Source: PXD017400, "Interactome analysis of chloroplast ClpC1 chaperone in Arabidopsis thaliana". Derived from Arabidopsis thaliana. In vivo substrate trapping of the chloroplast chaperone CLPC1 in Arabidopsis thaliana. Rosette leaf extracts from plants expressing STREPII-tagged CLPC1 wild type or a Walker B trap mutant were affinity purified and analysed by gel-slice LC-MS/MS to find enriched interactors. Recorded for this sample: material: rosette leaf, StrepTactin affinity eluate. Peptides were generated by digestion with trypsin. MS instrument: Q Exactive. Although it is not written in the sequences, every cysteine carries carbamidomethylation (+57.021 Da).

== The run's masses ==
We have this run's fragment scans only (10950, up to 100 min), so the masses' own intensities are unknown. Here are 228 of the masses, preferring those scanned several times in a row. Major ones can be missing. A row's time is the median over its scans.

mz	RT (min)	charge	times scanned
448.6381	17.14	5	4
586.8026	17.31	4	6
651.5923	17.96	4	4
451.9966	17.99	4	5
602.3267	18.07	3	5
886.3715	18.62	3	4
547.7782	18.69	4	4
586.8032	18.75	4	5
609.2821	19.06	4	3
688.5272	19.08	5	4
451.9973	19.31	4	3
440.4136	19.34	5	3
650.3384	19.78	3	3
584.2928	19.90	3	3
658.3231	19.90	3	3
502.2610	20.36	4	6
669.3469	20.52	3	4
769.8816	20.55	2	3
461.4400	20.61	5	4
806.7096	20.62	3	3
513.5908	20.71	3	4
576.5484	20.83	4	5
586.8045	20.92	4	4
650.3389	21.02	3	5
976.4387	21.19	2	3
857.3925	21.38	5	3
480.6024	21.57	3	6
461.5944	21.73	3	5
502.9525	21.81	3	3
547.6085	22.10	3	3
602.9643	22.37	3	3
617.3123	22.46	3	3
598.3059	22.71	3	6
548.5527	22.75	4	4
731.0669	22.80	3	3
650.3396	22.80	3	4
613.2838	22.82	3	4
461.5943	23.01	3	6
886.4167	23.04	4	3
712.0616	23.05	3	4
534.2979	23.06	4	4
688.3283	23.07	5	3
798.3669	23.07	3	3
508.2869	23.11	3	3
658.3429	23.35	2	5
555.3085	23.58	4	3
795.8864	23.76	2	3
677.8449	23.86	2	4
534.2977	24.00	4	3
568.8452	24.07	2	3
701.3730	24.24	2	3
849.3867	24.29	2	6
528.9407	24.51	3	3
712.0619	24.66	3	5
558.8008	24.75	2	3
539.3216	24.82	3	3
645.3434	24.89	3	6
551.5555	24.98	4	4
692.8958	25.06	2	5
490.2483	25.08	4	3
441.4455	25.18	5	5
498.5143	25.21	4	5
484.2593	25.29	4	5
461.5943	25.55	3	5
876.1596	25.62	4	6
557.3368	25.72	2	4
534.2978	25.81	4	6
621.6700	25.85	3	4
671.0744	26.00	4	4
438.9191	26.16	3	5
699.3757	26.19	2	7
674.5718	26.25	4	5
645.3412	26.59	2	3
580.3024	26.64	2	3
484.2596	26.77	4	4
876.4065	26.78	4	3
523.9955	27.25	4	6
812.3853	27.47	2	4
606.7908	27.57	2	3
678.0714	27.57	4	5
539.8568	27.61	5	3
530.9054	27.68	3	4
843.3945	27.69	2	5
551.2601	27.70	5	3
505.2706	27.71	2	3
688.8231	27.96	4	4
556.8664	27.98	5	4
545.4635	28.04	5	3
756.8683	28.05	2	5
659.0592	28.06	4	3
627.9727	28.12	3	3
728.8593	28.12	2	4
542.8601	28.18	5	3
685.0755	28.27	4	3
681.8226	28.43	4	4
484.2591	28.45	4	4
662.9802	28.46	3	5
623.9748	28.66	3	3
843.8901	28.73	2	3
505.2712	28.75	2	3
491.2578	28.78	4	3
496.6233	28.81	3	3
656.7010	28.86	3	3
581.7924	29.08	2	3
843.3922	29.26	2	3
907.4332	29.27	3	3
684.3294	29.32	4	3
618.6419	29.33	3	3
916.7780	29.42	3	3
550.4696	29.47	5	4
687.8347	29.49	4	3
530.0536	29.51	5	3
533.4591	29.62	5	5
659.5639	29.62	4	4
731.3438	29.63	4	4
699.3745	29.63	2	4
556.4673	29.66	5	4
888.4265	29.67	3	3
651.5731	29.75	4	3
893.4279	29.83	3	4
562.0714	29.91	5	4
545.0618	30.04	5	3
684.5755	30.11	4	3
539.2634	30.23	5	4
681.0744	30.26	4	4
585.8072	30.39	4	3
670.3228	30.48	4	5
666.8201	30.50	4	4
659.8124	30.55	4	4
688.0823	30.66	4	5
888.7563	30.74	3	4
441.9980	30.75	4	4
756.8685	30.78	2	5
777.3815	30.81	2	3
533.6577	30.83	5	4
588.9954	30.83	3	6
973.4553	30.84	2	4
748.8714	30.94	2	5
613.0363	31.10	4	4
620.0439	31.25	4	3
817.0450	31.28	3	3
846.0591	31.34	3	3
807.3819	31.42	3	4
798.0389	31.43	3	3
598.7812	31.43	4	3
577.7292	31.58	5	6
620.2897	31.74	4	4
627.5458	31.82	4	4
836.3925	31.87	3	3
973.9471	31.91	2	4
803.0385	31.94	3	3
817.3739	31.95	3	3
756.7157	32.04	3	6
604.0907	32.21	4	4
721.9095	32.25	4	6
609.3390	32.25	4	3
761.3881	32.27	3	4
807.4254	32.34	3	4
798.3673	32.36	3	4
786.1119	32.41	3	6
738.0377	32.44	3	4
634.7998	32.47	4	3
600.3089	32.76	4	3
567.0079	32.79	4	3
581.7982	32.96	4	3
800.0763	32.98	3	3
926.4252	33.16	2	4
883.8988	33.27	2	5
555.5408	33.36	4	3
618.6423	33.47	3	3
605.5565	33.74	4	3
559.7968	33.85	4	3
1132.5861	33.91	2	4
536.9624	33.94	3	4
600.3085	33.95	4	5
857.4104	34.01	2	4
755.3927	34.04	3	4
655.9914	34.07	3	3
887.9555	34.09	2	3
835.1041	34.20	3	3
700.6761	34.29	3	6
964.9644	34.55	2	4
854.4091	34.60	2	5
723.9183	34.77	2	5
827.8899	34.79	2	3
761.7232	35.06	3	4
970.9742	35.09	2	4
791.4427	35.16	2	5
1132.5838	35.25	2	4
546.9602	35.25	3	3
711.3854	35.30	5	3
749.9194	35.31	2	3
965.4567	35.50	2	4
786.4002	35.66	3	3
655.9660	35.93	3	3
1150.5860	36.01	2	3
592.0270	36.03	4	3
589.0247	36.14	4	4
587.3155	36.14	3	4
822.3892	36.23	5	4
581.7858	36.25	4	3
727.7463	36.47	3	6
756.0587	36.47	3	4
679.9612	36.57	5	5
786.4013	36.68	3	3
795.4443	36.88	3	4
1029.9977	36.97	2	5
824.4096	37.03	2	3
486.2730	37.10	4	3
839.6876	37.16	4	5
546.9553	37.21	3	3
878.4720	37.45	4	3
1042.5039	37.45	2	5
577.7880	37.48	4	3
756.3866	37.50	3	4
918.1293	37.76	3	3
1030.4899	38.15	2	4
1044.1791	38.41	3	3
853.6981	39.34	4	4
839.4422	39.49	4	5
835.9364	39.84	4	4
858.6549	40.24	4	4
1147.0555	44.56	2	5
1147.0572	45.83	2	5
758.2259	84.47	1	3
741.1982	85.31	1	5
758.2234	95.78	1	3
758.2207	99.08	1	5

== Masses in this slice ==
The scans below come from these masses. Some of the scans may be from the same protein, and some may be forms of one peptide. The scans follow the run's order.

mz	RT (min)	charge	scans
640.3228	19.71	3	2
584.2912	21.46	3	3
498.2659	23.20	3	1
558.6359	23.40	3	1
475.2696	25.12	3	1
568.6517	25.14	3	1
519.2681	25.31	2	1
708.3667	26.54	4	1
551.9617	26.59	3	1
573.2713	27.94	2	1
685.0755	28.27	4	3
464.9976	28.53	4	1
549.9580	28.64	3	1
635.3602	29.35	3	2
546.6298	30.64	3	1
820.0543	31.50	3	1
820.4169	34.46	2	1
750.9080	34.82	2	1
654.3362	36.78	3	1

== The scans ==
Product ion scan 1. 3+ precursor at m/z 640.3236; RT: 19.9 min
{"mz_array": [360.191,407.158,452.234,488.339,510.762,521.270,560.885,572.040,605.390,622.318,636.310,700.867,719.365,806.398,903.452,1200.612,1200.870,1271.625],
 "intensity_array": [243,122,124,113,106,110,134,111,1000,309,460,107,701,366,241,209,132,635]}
Assignments: y7²⁺ = 360.191, b3 = 407.158, y9²⁺ = 452.234, y5 = 521.270, y6 = 622.318, y13²⁺ = 636.310, y7 = 719.365, y8 = 806.398, y9 = 903.452, b11 = 1200.612, y13 = 1271.625
Candidate: YENLKPPSSPSPTASSTR
Confidence: good
Other possibilities: -
Protein: Protein TIC 62, chloroplastic (TIC62, Q8H0U5)

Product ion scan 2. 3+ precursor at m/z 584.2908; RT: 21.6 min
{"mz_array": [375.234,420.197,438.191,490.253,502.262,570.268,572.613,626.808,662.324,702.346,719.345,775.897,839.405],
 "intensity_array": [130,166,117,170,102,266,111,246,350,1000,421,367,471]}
Assignments: y3 = 375.234, y7²⁺ = 420.197, int YHH = 438.191, y4 = 490.253, y9²⁺ = 570.268, y10²⁺ = 626.808, y11²⁺ = 662.324, y6 = 702.346, y12²⁺ = 719.345, y13²⁺ = 775.897, y7 = 839.405
Candidate: EALNALYHHPDDTVR
Confidence: firm
Other possibilities: -
Protein: Transportin MOS14 (MOS14, Q8GUL2)

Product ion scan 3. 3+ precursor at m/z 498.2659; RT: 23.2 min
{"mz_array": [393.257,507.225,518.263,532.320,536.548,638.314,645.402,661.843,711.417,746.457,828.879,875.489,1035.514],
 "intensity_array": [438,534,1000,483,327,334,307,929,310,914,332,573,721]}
Assignments: y8²⁺ = 518.263, y4 = 532.320, y5 = 645.402, y11²⁺ = 661.843, y6 = 746.457, y7 = 875.489, y8 = 1035.514
Candidate: GLTSVCETLTQKR
Confidence: firm
Other possibilities: -
Protein: Tubulin-folding cofactor D (TFCD, Q8L5R3)

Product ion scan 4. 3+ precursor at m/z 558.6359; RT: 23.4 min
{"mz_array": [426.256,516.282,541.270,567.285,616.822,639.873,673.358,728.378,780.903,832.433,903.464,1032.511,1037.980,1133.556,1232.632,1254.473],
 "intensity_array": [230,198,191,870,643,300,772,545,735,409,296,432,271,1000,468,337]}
Assignments: y5 = 541.270, y10²⁺ = 567.285, y11²⁺ = 616.822, y12²⁺ = 673.358, y13-H2O²⁺ = 728.378, y14²⁺ = 780.903, y7 = 832.433, y8 = 903.464, y9 = 1032.511, y10 = 1133.556, y11 = 1232.632
Candidate: LSQLVTEAYKDAHAK
Confidence: firm
Other possibilities: -
Protein: Nucleoid-associated protein At2g24020, chloroplastic (STIC2, O82230)

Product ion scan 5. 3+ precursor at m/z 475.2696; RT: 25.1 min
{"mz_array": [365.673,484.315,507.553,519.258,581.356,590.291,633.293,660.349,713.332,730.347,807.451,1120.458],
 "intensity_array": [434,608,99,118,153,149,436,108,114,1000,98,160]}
Assignments: y6²⁺ = 365.673, b4 = 484.315, y4 = 519.258, b5 = 581.356, y5 = 633.293, y6-NH3 = 713.332, y6 = 730.347
Candidate: KIEIPLPNEQSR
Confidence: good
Other possibilities: -
Protein: 26S proteasome regulatory subunit 10B homolog A (RPT4A, Q9SEI3) (or a close relative)

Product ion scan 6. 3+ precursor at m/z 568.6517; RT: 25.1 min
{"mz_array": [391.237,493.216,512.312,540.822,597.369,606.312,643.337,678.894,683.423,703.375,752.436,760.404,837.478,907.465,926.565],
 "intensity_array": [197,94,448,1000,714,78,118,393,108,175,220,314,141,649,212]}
Assignments: b4-H2O = 493.216, y9²⁺ = 512.312, y10²⁺ = 540.822, y11²⁺ = 597.369, y12²⁺ = 678.894, y13²⁺ = 752.436, y8 = 926.565
Candidate: EAFYLGPPTKDKLPK
Confidence: good
Other possibilities: -
Protein: Tripeptidyl-peptidase 2 (TPP2, F4JVN6)

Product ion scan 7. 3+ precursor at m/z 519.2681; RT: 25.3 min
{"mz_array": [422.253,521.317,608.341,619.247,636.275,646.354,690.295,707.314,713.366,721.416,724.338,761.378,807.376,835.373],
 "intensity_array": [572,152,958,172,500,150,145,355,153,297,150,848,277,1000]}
Assignments: y5 = 521.317, y6 = 608.341, b5-NH3 = 619.247, b5 = 636.275, b6-NH3 = 690.295, b6 = 707.314, a7 = 807.376, b7 = 835.373
Candidate: NSRYDAQISVFGAK
Confidence: good
Other possibilities: -
Protein: Ubiquitin-activating enzyme E1 1 (UBA1, P93028)

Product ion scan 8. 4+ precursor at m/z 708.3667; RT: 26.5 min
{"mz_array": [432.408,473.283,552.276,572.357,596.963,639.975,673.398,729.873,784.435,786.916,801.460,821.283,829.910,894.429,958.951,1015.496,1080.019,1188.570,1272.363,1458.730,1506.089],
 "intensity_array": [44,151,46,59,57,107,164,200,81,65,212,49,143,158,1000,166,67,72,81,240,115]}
Assignments: y4 = 473.283, y6 = 673.398, y7-NH3 = 784.435, y7 = 801.460, b14²⁺ = 829.910, b15²⁺ = 894.429, b16²⁺ = 958.951, b17²⁺ = 1015.496
Candidate: (pyro)-QNHTYRPNRPLSPNEELQTVGQIR
Confidence: good
Other possibilities: -
Protein: Ubiquitin C-terminal hydrolase 13 (UBP13, Q84WU2)

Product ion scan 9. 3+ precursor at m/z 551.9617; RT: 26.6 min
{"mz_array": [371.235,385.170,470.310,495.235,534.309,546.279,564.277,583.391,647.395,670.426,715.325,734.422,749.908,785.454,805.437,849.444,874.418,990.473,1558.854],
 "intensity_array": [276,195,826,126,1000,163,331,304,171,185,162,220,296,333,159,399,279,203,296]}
Assignments: y4-CH4SO = 470.310, b9-H2O²⁺ = 495.235, y4 = 534.309, p-NH3³⁺ = 546.279, b5 = 564.277, y5-CH4SO = 583.391, y5 = 647.395, y6-CH4SO = 670.426, y6 = 734.422, y7-CH4SO = 785.454, y7 = 849.444
Candidate: SANKYLQDSIVLM(ox)R
Confidence: good
Other possibilities: -
Protein: Leucine--tRNA ligase, cytoplasmic (At1g09620, F4I116)

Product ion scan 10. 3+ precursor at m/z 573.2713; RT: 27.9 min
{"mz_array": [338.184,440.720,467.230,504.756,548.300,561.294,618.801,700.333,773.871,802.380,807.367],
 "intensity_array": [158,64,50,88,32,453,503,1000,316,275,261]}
Assignments: y2 = 338.184, y7²⁺ = 440.720, y3 = 467.230, y8²⁺ = 504.756, y9²⁺ = 561.294, y10²⁺ = 618.801, y11²⁺ = 700.333, y12²⁺ = 773.871, y13²⁺ = 802.380
Candidate: NGFYDLQAARDEYR
Confidence: firm
Other possibilities: -
Protein: Leucine--tRNA ligase, cytoplasmic (At1g09620, F4I116)

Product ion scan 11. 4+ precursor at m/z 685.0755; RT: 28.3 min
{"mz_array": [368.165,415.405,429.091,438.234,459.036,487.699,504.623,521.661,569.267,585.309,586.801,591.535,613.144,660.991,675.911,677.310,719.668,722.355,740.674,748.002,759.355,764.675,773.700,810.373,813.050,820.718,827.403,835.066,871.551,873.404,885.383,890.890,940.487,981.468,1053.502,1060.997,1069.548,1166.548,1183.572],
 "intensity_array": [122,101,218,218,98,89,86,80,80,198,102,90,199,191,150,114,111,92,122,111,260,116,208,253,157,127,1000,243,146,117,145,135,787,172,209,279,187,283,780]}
Assignments: none made
Candidate: unknown

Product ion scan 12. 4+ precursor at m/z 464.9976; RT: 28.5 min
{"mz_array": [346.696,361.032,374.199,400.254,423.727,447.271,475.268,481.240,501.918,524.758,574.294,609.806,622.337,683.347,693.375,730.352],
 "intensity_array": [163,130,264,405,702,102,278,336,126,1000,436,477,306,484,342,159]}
Assignments: b6-H2O²⁺ = 346.696, y6²⁺ = 374.199, y7²⁺ = 423.727, b4-NH3 = 475.268, y8²⁺ = 481.240, y9²⁺ = 524.758, y10²⁺ = 574.294, y11²⁺ = 609.806, b5-NH3 = 622.337, y12²⁺ = 683.347, b6-NH3 = 693.375, y6-NH3 = 730.352
Candidate: QLLHFAVSDVSDDVRR
Confidence: good
Other possibilities: -
Protein: 26S proteasome non-ATPase regulatory subunit 1 homolog A (RPN2A, O48844) (or a close relative)

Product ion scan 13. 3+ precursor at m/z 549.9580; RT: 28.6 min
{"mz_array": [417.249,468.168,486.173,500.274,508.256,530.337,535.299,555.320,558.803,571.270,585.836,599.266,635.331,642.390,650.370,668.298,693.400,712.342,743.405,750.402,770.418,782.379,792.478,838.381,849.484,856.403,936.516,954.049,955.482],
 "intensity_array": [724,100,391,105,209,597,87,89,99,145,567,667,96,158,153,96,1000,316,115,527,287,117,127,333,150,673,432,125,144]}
Assignments: y4 = 417.249, b4-H2O = 468.168, b4 = 486.173, y5 = 530.337, a5 = 571.270, b5 = 599.266, y6 = 693.400, b6 = 712.342, y7 = 792.478, b8-H2O = 838.381, y8 = 849.484, b8 = 856.403, y9 = 936.516, b9 = 955.482
Candidate: SHTCLLSGVYIGNVK
Confidence: firm
Other possibilities: -
Protein: Coatomer subunit gamma (At4g34450, Q0WW26)

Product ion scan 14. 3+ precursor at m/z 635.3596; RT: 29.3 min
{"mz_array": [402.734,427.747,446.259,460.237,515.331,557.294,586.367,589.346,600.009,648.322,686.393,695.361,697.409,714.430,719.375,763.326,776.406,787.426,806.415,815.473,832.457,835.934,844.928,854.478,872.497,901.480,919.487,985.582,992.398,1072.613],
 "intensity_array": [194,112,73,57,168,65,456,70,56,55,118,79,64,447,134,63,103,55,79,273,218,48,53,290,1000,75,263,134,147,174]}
Assignments: y8-H2O²⁺ = 427.747, y4 = 515.331, y5 = 586.367, y6 = 714.430, b6 = 719.375, y7 = 815.473, b7 = 832.457, y8-H2O = 854.478, y8 = 872.497, b8-H2O = 901.480, b8 = 919.487, y9 = 985.582, y10 = 1072.613
Candidate: FKKDEAISIGTQALNLR
Confidence: firm
Other possibilities: -
Protein: Leucine--tRNA ligase, cytoplasmic (At1g09620, F4I116)

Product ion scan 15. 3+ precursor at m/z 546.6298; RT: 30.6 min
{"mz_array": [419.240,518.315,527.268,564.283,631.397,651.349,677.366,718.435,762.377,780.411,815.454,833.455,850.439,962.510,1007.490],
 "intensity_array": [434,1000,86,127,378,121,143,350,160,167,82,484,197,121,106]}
Relative to scan 9, the neutral mass is about 16.00 Da lighter. The peaks in common include that scan's b5. Moved by the same mass: scan 9's y4 to 518.315, y5 to 631.397, y6 to 718.435, y7 to 833.455.
Assignments: y3 = 419.240, y4 = 518.315, b5 = 564.283, y5 = 631.397, b6 = 677.366, y6 = 718.435, y7-H2O = 815.454, y7 = 833.455, b9 = 1007.490
Candidate: SANKYLQDSIVLMR
Confidence: firm
Other possibilities: -
Protein: Leucine--tRNA ligase, cytoplasmic (At1g09620, F4I116)

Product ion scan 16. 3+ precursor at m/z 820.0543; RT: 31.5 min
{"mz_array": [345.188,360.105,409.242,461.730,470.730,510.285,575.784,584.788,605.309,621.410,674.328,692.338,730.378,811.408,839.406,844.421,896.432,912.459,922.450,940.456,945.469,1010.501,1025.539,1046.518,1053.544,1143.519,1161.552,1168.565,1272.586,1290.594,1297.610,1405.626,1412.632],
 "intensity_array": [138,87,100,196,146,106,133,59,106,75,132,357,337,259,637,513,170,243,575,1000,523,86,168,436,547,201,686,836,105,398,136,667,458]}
Assignments: b3 = 345.188, int DED = 360.105, y3 = 409.242, b8-H2O²⁺ = 461.730, b8²⁺ = 470.730, y4 = 510.285, b10-H2O²⁺ = 575.784, b10²⁺ = 584.788, b5 = 605.309, b6-H2O = 674.328, b6 = 692.338, y6 = 730.378, a7 = 811.408, b7 = 839.406, y7 = 844.421, a8 = 912.459, b8-H2O = 922.450, b8 = 940.456, y8 = 945.469, a9 = 1025.539, y9 = 1046.518, b9 = 1053.544, y10-H2O = 1143.519, y10 = 1161.552, b10 = 1168.565, y11-H2O = 1272.586, y11 = 1290.594, b11 = 1297.610, y12 = 1405.626, b12 = 1412.632
Candidate: STRPYSFTLDEDTTNYGTYVK
Confidence: firm
Other possibilities: -
Protein: Ubiquitin-activating enzyme E1 1 (UBA1, P93028)

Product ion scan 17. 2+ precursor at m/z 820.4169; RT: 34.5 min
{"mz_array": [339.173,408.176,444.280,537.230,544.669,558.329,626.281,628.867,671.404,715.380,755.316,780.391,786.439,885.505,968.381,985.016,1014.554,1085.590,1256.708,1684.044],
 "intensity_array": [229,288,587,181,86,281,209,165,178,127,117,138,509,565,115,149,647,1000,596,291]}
Assignments: b3 = 339.173, y4 = 444.280, b5-H2O = 537.230, y5 = 558.329, b6 = 626.281, y6 = 671.404, b7 = 755.316, y7 = 786.439, y8 = 885.505, y9 = 1014.554, y10 = 1085.590
Candidate: (pyro)-QNISEAEVDINPSIK
Confidence: firm
Other possibilities: -
Protein: Methionine S-methyltransferase (MMT1, Q9LTB2)

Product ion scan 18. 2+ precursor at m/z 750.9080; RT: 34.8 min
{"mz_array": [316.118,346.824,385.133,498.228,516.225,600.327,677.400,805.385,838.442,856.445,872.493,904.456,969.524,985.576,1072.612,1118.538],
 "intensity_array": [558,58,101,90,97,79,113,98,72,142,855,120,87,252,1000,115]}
Relative to scan 14, this peptide measures about 403.26 Da lighter. The peaks in common include that scan's y8, y9 and y10. Moved by the same mass: that scan's b6 to 316.118 (b3 here), b8 to 516.225 (b5 here).
Assignments: b3 = 316.118, b5 = 516.225, y8 = 872.493, y9 = 985.576, y10 = 1072.612
Candidate: DEAISIGTQALNLR
Confidence: good
Other possibilities: -
Protein: Leucine--tRNA ligase, cytoplasmic (At1g09620, F4I116)

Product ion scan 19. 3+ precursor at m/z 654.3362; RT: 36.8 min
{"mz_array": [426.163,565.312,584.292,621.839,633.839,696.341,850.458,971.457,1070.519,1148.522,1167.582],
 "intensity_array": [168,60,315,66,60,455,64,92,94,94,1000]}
Assignments: int YFD = 426.163, y4 = 565.312, y9²⁺ = 584.292, y10²⁺ = 633.839, y7 = 971.457, y8 = 1070.519, y9 = 1167.582
Candidate: GLVYFDVPVYQDDRFK
Confidence: good
Other possibilities: -
Protein: Protein FAM91A1 (C24_LOCUS3421, A0A5S9WLU8)

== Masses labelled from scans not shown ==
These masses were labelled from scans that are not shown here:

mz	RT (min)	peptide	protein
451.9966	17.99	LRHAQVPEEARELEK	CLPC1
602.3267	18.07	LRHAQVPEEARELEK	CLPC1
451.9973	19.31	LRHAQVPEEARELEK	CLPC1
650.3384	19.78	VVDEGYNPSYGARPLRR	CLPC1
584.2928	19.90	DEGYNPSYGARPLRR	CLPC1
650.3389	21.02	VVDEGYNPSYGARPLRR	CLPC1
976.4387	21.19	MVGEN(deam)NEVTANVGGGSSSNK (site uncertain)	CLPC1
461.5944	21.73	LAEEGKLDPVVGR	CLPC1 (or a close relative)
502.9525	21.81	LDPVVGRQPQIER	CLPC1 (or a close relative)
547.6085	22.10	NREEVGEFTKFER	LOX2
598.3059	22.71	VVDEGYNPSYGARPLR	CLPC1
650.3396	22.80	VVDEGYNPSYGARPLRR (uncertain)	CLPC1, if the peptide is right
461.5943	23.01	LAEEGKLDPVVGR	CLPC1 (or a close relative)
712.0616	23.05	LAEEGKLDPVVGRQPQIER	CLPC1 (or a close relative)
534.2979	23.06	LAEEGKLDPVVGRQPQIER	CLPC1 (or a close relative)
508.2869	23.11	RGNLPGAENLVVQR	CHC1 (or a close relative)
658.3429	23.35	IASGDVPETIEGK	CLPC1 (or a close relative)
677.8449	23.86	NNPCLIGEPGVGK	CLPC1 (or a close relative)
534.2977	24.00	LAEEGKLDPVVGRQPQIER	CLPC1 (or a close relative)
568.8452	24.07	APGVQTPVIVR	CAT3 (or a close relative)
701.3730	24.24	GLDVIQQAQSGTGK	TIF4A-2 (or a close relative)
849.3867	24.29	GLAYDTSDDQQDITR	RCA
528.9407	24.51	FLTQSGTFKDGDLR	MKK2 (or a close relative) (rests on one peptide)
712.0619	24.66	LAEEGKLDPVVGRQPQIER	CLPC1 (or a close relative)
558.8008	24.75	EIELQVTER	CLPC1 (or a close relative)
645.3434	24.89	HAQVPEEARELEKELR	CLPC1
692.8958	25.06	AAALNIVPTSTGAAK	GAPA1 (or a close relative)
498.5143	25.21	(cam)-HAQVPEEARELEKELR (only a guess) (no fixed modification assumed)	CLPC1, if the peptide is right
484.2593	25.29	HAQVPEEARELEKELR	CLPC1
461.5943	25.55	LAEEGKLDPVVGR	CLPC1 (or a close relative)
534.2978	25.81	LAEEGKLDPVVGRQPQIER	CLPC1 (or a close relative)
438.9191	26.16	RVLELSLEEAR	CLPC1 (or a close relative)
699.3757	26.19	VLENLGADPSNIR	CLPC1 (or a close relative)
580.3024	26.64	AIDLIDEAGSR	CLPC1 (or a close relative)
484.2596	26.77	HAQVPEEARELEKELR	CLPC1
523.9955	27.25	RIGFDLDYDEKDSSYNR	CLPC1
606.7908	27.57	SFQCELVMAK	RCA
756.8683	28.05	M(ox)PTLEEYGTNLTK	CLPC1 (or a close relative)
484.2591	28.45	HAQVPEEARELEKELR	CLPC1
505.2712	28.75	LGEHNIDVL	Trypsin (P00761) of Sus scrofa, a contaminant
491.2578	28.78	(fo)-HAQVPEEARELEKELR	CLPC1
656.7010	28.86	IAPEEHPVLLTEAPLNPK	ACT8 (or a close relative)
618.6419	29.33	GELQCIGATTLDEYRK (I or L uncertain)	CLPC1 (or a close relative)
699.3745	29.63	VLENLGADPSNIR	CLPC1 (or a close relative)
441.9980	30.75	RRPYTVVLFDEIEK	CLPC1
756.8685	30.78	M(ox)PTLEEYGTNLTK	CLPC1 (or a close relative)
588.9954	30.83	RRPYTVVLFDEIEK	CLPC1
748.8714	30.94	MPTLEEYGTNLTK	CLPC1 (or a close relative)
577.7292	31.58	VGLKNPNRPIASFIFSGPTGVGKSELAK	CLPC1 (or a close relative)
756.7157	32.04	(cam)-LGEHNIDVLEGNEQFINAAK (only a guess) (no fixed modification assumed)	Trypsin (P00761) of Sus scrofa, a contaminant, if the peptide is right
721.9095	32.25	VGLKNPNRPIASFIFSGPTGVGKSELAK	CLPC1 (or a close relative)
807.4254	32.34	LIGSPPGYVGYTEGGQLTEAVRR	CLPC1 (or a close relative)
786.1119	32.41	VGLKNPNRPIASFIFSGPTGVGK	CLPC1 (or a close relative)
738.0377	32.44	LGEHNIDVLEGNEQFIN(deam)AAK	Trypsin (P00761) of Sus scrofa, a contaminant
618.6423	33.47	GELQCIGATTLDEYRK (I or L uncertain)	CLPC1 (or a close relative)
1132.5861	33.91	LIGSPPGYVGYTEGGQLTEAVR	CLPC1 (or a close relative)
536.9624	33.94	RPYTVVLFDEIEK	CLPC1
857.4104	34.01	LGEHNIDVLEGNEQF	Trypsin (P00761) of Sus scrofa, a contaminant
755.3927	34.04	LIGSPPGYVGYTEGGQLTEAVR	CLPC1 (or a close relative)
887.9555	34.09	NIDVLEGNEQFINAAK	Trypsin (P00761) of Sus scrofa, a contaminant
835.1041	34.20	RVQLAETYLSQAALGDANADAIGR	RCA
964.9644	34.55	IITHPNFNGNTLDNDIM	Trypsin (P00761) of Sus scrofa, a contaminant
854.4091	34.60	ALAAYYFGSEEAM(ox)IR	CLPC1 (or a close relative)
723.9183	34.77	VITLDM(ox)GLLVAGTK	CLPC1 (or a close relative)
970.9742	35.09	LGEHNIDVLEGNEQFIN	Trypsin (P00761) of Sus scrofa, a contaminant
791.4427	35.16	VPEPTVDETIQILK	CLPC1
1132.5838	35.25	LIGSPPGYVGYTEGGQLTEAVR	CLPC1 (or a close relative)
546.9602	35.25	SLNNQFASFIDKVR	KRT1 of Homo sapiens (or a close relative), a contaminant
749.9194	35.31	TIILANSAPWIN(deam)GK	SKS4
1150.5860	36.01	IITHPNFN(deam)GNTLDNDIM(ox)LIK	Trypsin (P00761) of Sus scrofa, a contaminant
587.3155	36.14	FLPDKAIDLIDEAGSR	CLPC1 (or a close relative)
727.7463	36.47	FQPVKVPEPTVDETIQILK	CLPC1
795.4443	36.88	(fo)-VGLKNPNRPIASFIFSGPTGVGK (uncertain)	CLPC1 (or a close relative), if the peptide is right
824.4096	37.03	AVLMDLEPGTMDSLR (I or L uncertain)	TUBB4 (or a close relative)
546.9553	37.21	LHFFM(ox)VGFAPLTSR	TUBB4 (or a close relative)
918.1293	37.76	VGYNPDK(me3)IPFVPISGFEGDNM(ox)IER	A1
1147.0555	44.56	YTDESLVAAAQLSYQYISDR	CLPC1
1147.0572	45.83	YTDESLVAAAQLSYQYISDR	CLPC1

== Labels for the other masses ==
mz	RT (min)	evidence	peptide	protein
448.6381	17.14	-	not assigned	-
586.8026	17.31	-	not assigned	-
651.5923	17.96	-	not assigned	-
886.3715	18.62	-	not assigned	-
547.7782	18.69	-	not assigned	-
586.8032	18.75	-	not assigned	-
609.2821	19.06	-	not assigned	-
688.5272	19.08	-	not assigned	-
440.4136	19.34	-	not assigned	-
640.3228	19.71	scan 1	YENLKPPSSPSPTASSTR	TIC62
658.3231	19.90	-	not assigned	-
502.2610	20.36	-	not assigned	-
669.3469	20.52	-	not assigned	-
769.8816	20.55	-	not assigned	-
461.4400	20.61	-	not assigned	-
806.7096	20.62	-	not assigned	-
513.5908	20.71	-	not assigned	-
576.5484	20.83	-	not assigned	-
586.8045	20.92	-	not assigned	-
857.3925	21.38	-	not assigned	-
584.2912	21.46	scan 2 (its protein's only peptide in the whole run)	EALNALYHHPDDTVR	MOS14 (rests on one peptide)
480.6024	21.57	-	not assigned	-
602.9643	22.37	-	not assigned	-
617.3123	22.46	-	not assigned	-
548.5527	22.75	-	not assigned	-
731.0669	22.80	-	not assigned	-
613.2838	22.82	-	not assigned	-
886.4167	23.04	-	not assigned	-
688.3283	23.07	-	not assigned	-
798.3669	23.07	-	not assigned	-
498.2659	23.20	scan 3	GLTSVCETLTQKR	TFCD
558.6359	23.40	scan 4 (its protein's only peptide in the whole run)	LSQLVTEAYKDAHAK	STIC2 (rests on one peptide)
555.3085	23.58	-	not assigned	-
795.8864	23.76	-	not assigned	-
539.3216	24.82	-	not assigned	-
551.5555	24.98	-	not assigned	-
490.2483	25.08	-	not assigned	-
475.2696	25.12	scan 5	KIEIPLPNEQSR	RPT4A (or a close relative)
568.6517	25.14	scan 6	EAFYLGPPTKDKLPK	TPP2
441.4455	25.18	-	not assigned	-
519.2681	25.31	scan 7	NSRYDAQISVFGAK	UBA1
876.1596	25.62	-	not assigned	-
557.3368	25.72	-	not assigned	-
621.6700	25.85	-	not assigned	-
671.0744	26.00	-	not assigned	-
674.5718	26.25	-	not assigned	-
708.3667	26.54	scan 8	(pyro)-QNHTYRPNRPLSPNEELQTVGQIR	UBP13
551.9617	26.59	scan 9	SANKYLQDSIVLM(ox)R	At1g09620
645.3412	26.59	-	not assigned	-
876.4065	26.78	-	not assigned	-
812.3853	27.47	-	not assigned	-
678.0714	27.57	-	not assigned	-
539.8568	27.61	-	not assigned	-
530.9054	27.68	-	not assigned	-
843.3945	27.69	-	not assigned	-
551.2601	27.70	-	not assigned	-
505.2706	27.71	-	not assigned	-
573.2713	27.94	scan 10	NGFYDLQAARDEYR	At1g09620
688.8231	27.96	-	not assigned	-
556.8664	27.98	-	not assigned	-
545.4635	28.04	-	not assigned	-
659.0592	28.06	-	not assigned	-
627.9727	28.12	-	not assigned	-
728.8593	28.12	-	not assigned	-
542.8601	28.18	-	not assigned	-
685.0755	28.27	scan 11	not assigned	-
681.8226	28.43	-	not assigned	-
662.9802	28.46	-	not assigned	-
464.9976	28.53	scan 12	QLLHFAVSDVSDDVRR	RPN2A (or a close relative)
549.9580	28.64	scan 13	SHTCLLSGVYIGNVK	At4g34450
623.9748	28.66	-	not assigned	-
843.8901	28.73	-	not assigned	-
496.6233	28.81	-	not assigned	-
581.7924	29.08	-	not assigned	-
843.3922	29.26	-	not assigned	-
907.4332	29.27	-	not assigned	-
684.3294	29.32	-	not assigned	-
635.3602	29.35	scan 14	FKKDEAISIGTQALNLR	At1g09620
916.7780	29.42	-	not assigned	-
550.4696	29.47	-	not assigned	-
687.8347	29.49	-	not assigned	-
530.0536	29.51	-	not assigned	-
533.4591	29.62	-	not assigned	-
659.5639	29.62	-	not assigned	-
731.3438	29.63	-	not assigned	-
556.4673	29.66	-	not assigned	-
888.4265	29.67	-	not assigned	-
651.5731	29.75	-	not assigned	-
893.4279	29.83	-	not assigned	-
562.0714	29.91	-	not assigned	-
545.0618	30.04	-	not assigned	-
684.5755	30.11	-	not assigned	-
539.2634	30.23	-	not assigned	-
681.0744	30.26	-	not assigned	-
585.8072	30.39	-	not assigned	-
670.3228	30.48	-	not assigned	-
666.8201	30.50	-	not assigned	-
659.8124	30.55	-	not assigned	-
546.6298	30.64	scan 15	SANKYLQDSIVLMR	At1g09620
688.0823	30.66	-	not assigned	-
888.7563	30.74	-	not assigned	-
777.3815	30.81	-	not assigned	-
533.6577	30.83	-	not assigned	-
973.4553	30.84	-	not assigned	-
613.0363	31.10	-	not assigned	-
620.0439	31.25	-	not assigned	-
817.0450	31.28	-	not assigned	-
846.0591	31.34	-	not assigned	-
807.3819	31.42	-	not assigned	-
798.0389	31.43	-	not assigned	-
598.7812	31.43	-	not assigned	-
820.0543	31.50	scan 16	STRPYSFTLDEDTTNYGTYVK	UBA1
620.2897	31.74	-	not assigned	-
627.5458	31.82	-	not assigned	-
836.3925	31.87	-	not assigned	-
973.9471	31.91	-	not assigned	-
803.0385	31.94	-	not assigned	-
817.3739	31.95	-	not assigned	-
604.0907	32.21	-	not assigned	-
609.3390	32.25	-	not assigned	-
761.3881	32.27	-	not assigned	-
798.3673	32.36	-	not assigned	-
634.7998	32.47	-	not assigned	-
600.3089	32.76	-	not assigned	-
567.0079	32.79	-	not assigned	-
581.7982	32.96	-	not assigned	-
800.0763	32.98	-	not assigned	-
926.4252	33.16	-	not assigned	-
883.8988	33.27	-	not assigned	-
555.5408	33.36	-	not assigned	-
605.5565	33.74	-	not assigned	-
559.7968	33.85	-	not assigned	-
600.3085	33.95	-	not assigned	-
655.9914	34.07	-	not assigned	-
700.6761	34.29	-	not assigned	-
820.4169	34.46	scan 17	(pyro)-QNISEAEVDINPSIK	MMT1
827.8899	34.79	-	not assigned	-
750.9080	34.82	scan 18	DEAISIGTQALNLR	At1g09620
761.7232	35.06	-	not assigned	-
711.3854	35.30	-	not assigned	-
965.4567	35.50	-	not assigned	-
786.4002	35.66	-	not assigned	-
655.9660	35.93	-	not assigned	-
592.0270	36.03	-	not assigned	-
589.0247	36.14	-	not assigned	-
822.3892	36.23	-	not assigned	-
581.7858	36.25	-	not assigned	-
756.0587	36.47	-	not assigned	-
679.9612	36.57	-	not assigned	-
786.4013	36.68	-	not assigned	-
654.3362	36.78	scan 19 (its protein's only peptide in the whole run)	GLVYFDVPVYQDDRFK	Protein FAM91A1 (A0A5S9WLU8) (rests on one peptide)
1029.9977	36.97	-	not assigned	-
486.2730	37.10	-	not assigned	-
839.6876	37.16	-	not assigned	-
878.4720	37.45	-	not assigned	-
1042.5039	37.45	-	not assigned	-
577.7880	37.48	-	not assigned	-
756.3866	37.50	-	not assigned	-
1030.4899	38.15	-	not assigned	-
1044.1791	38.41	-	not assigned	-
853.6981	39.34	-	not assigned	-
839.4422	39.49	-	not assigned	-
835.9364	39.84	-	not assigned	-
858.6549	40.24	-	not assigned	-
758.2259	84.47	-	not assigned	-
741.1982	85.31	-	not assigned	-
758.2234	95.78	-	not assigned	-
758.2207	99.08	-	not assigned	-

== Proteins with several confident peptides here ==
- Scans 7 and 16: 2 peptides of Ubiquitin-activating enzyme E1 1 (UBA1, P93028). These scans cover residues 294-314 and 472-485 of its 1080 residues.
- Scans 9, 10, 14, 15 and 18: 4 peptides of Leucine--tRNA ligase, cytoplasmic (At1g09620, F4I116). These scans cover residues 822-835, 898-911 and 1005-1021 of its 1091 residues.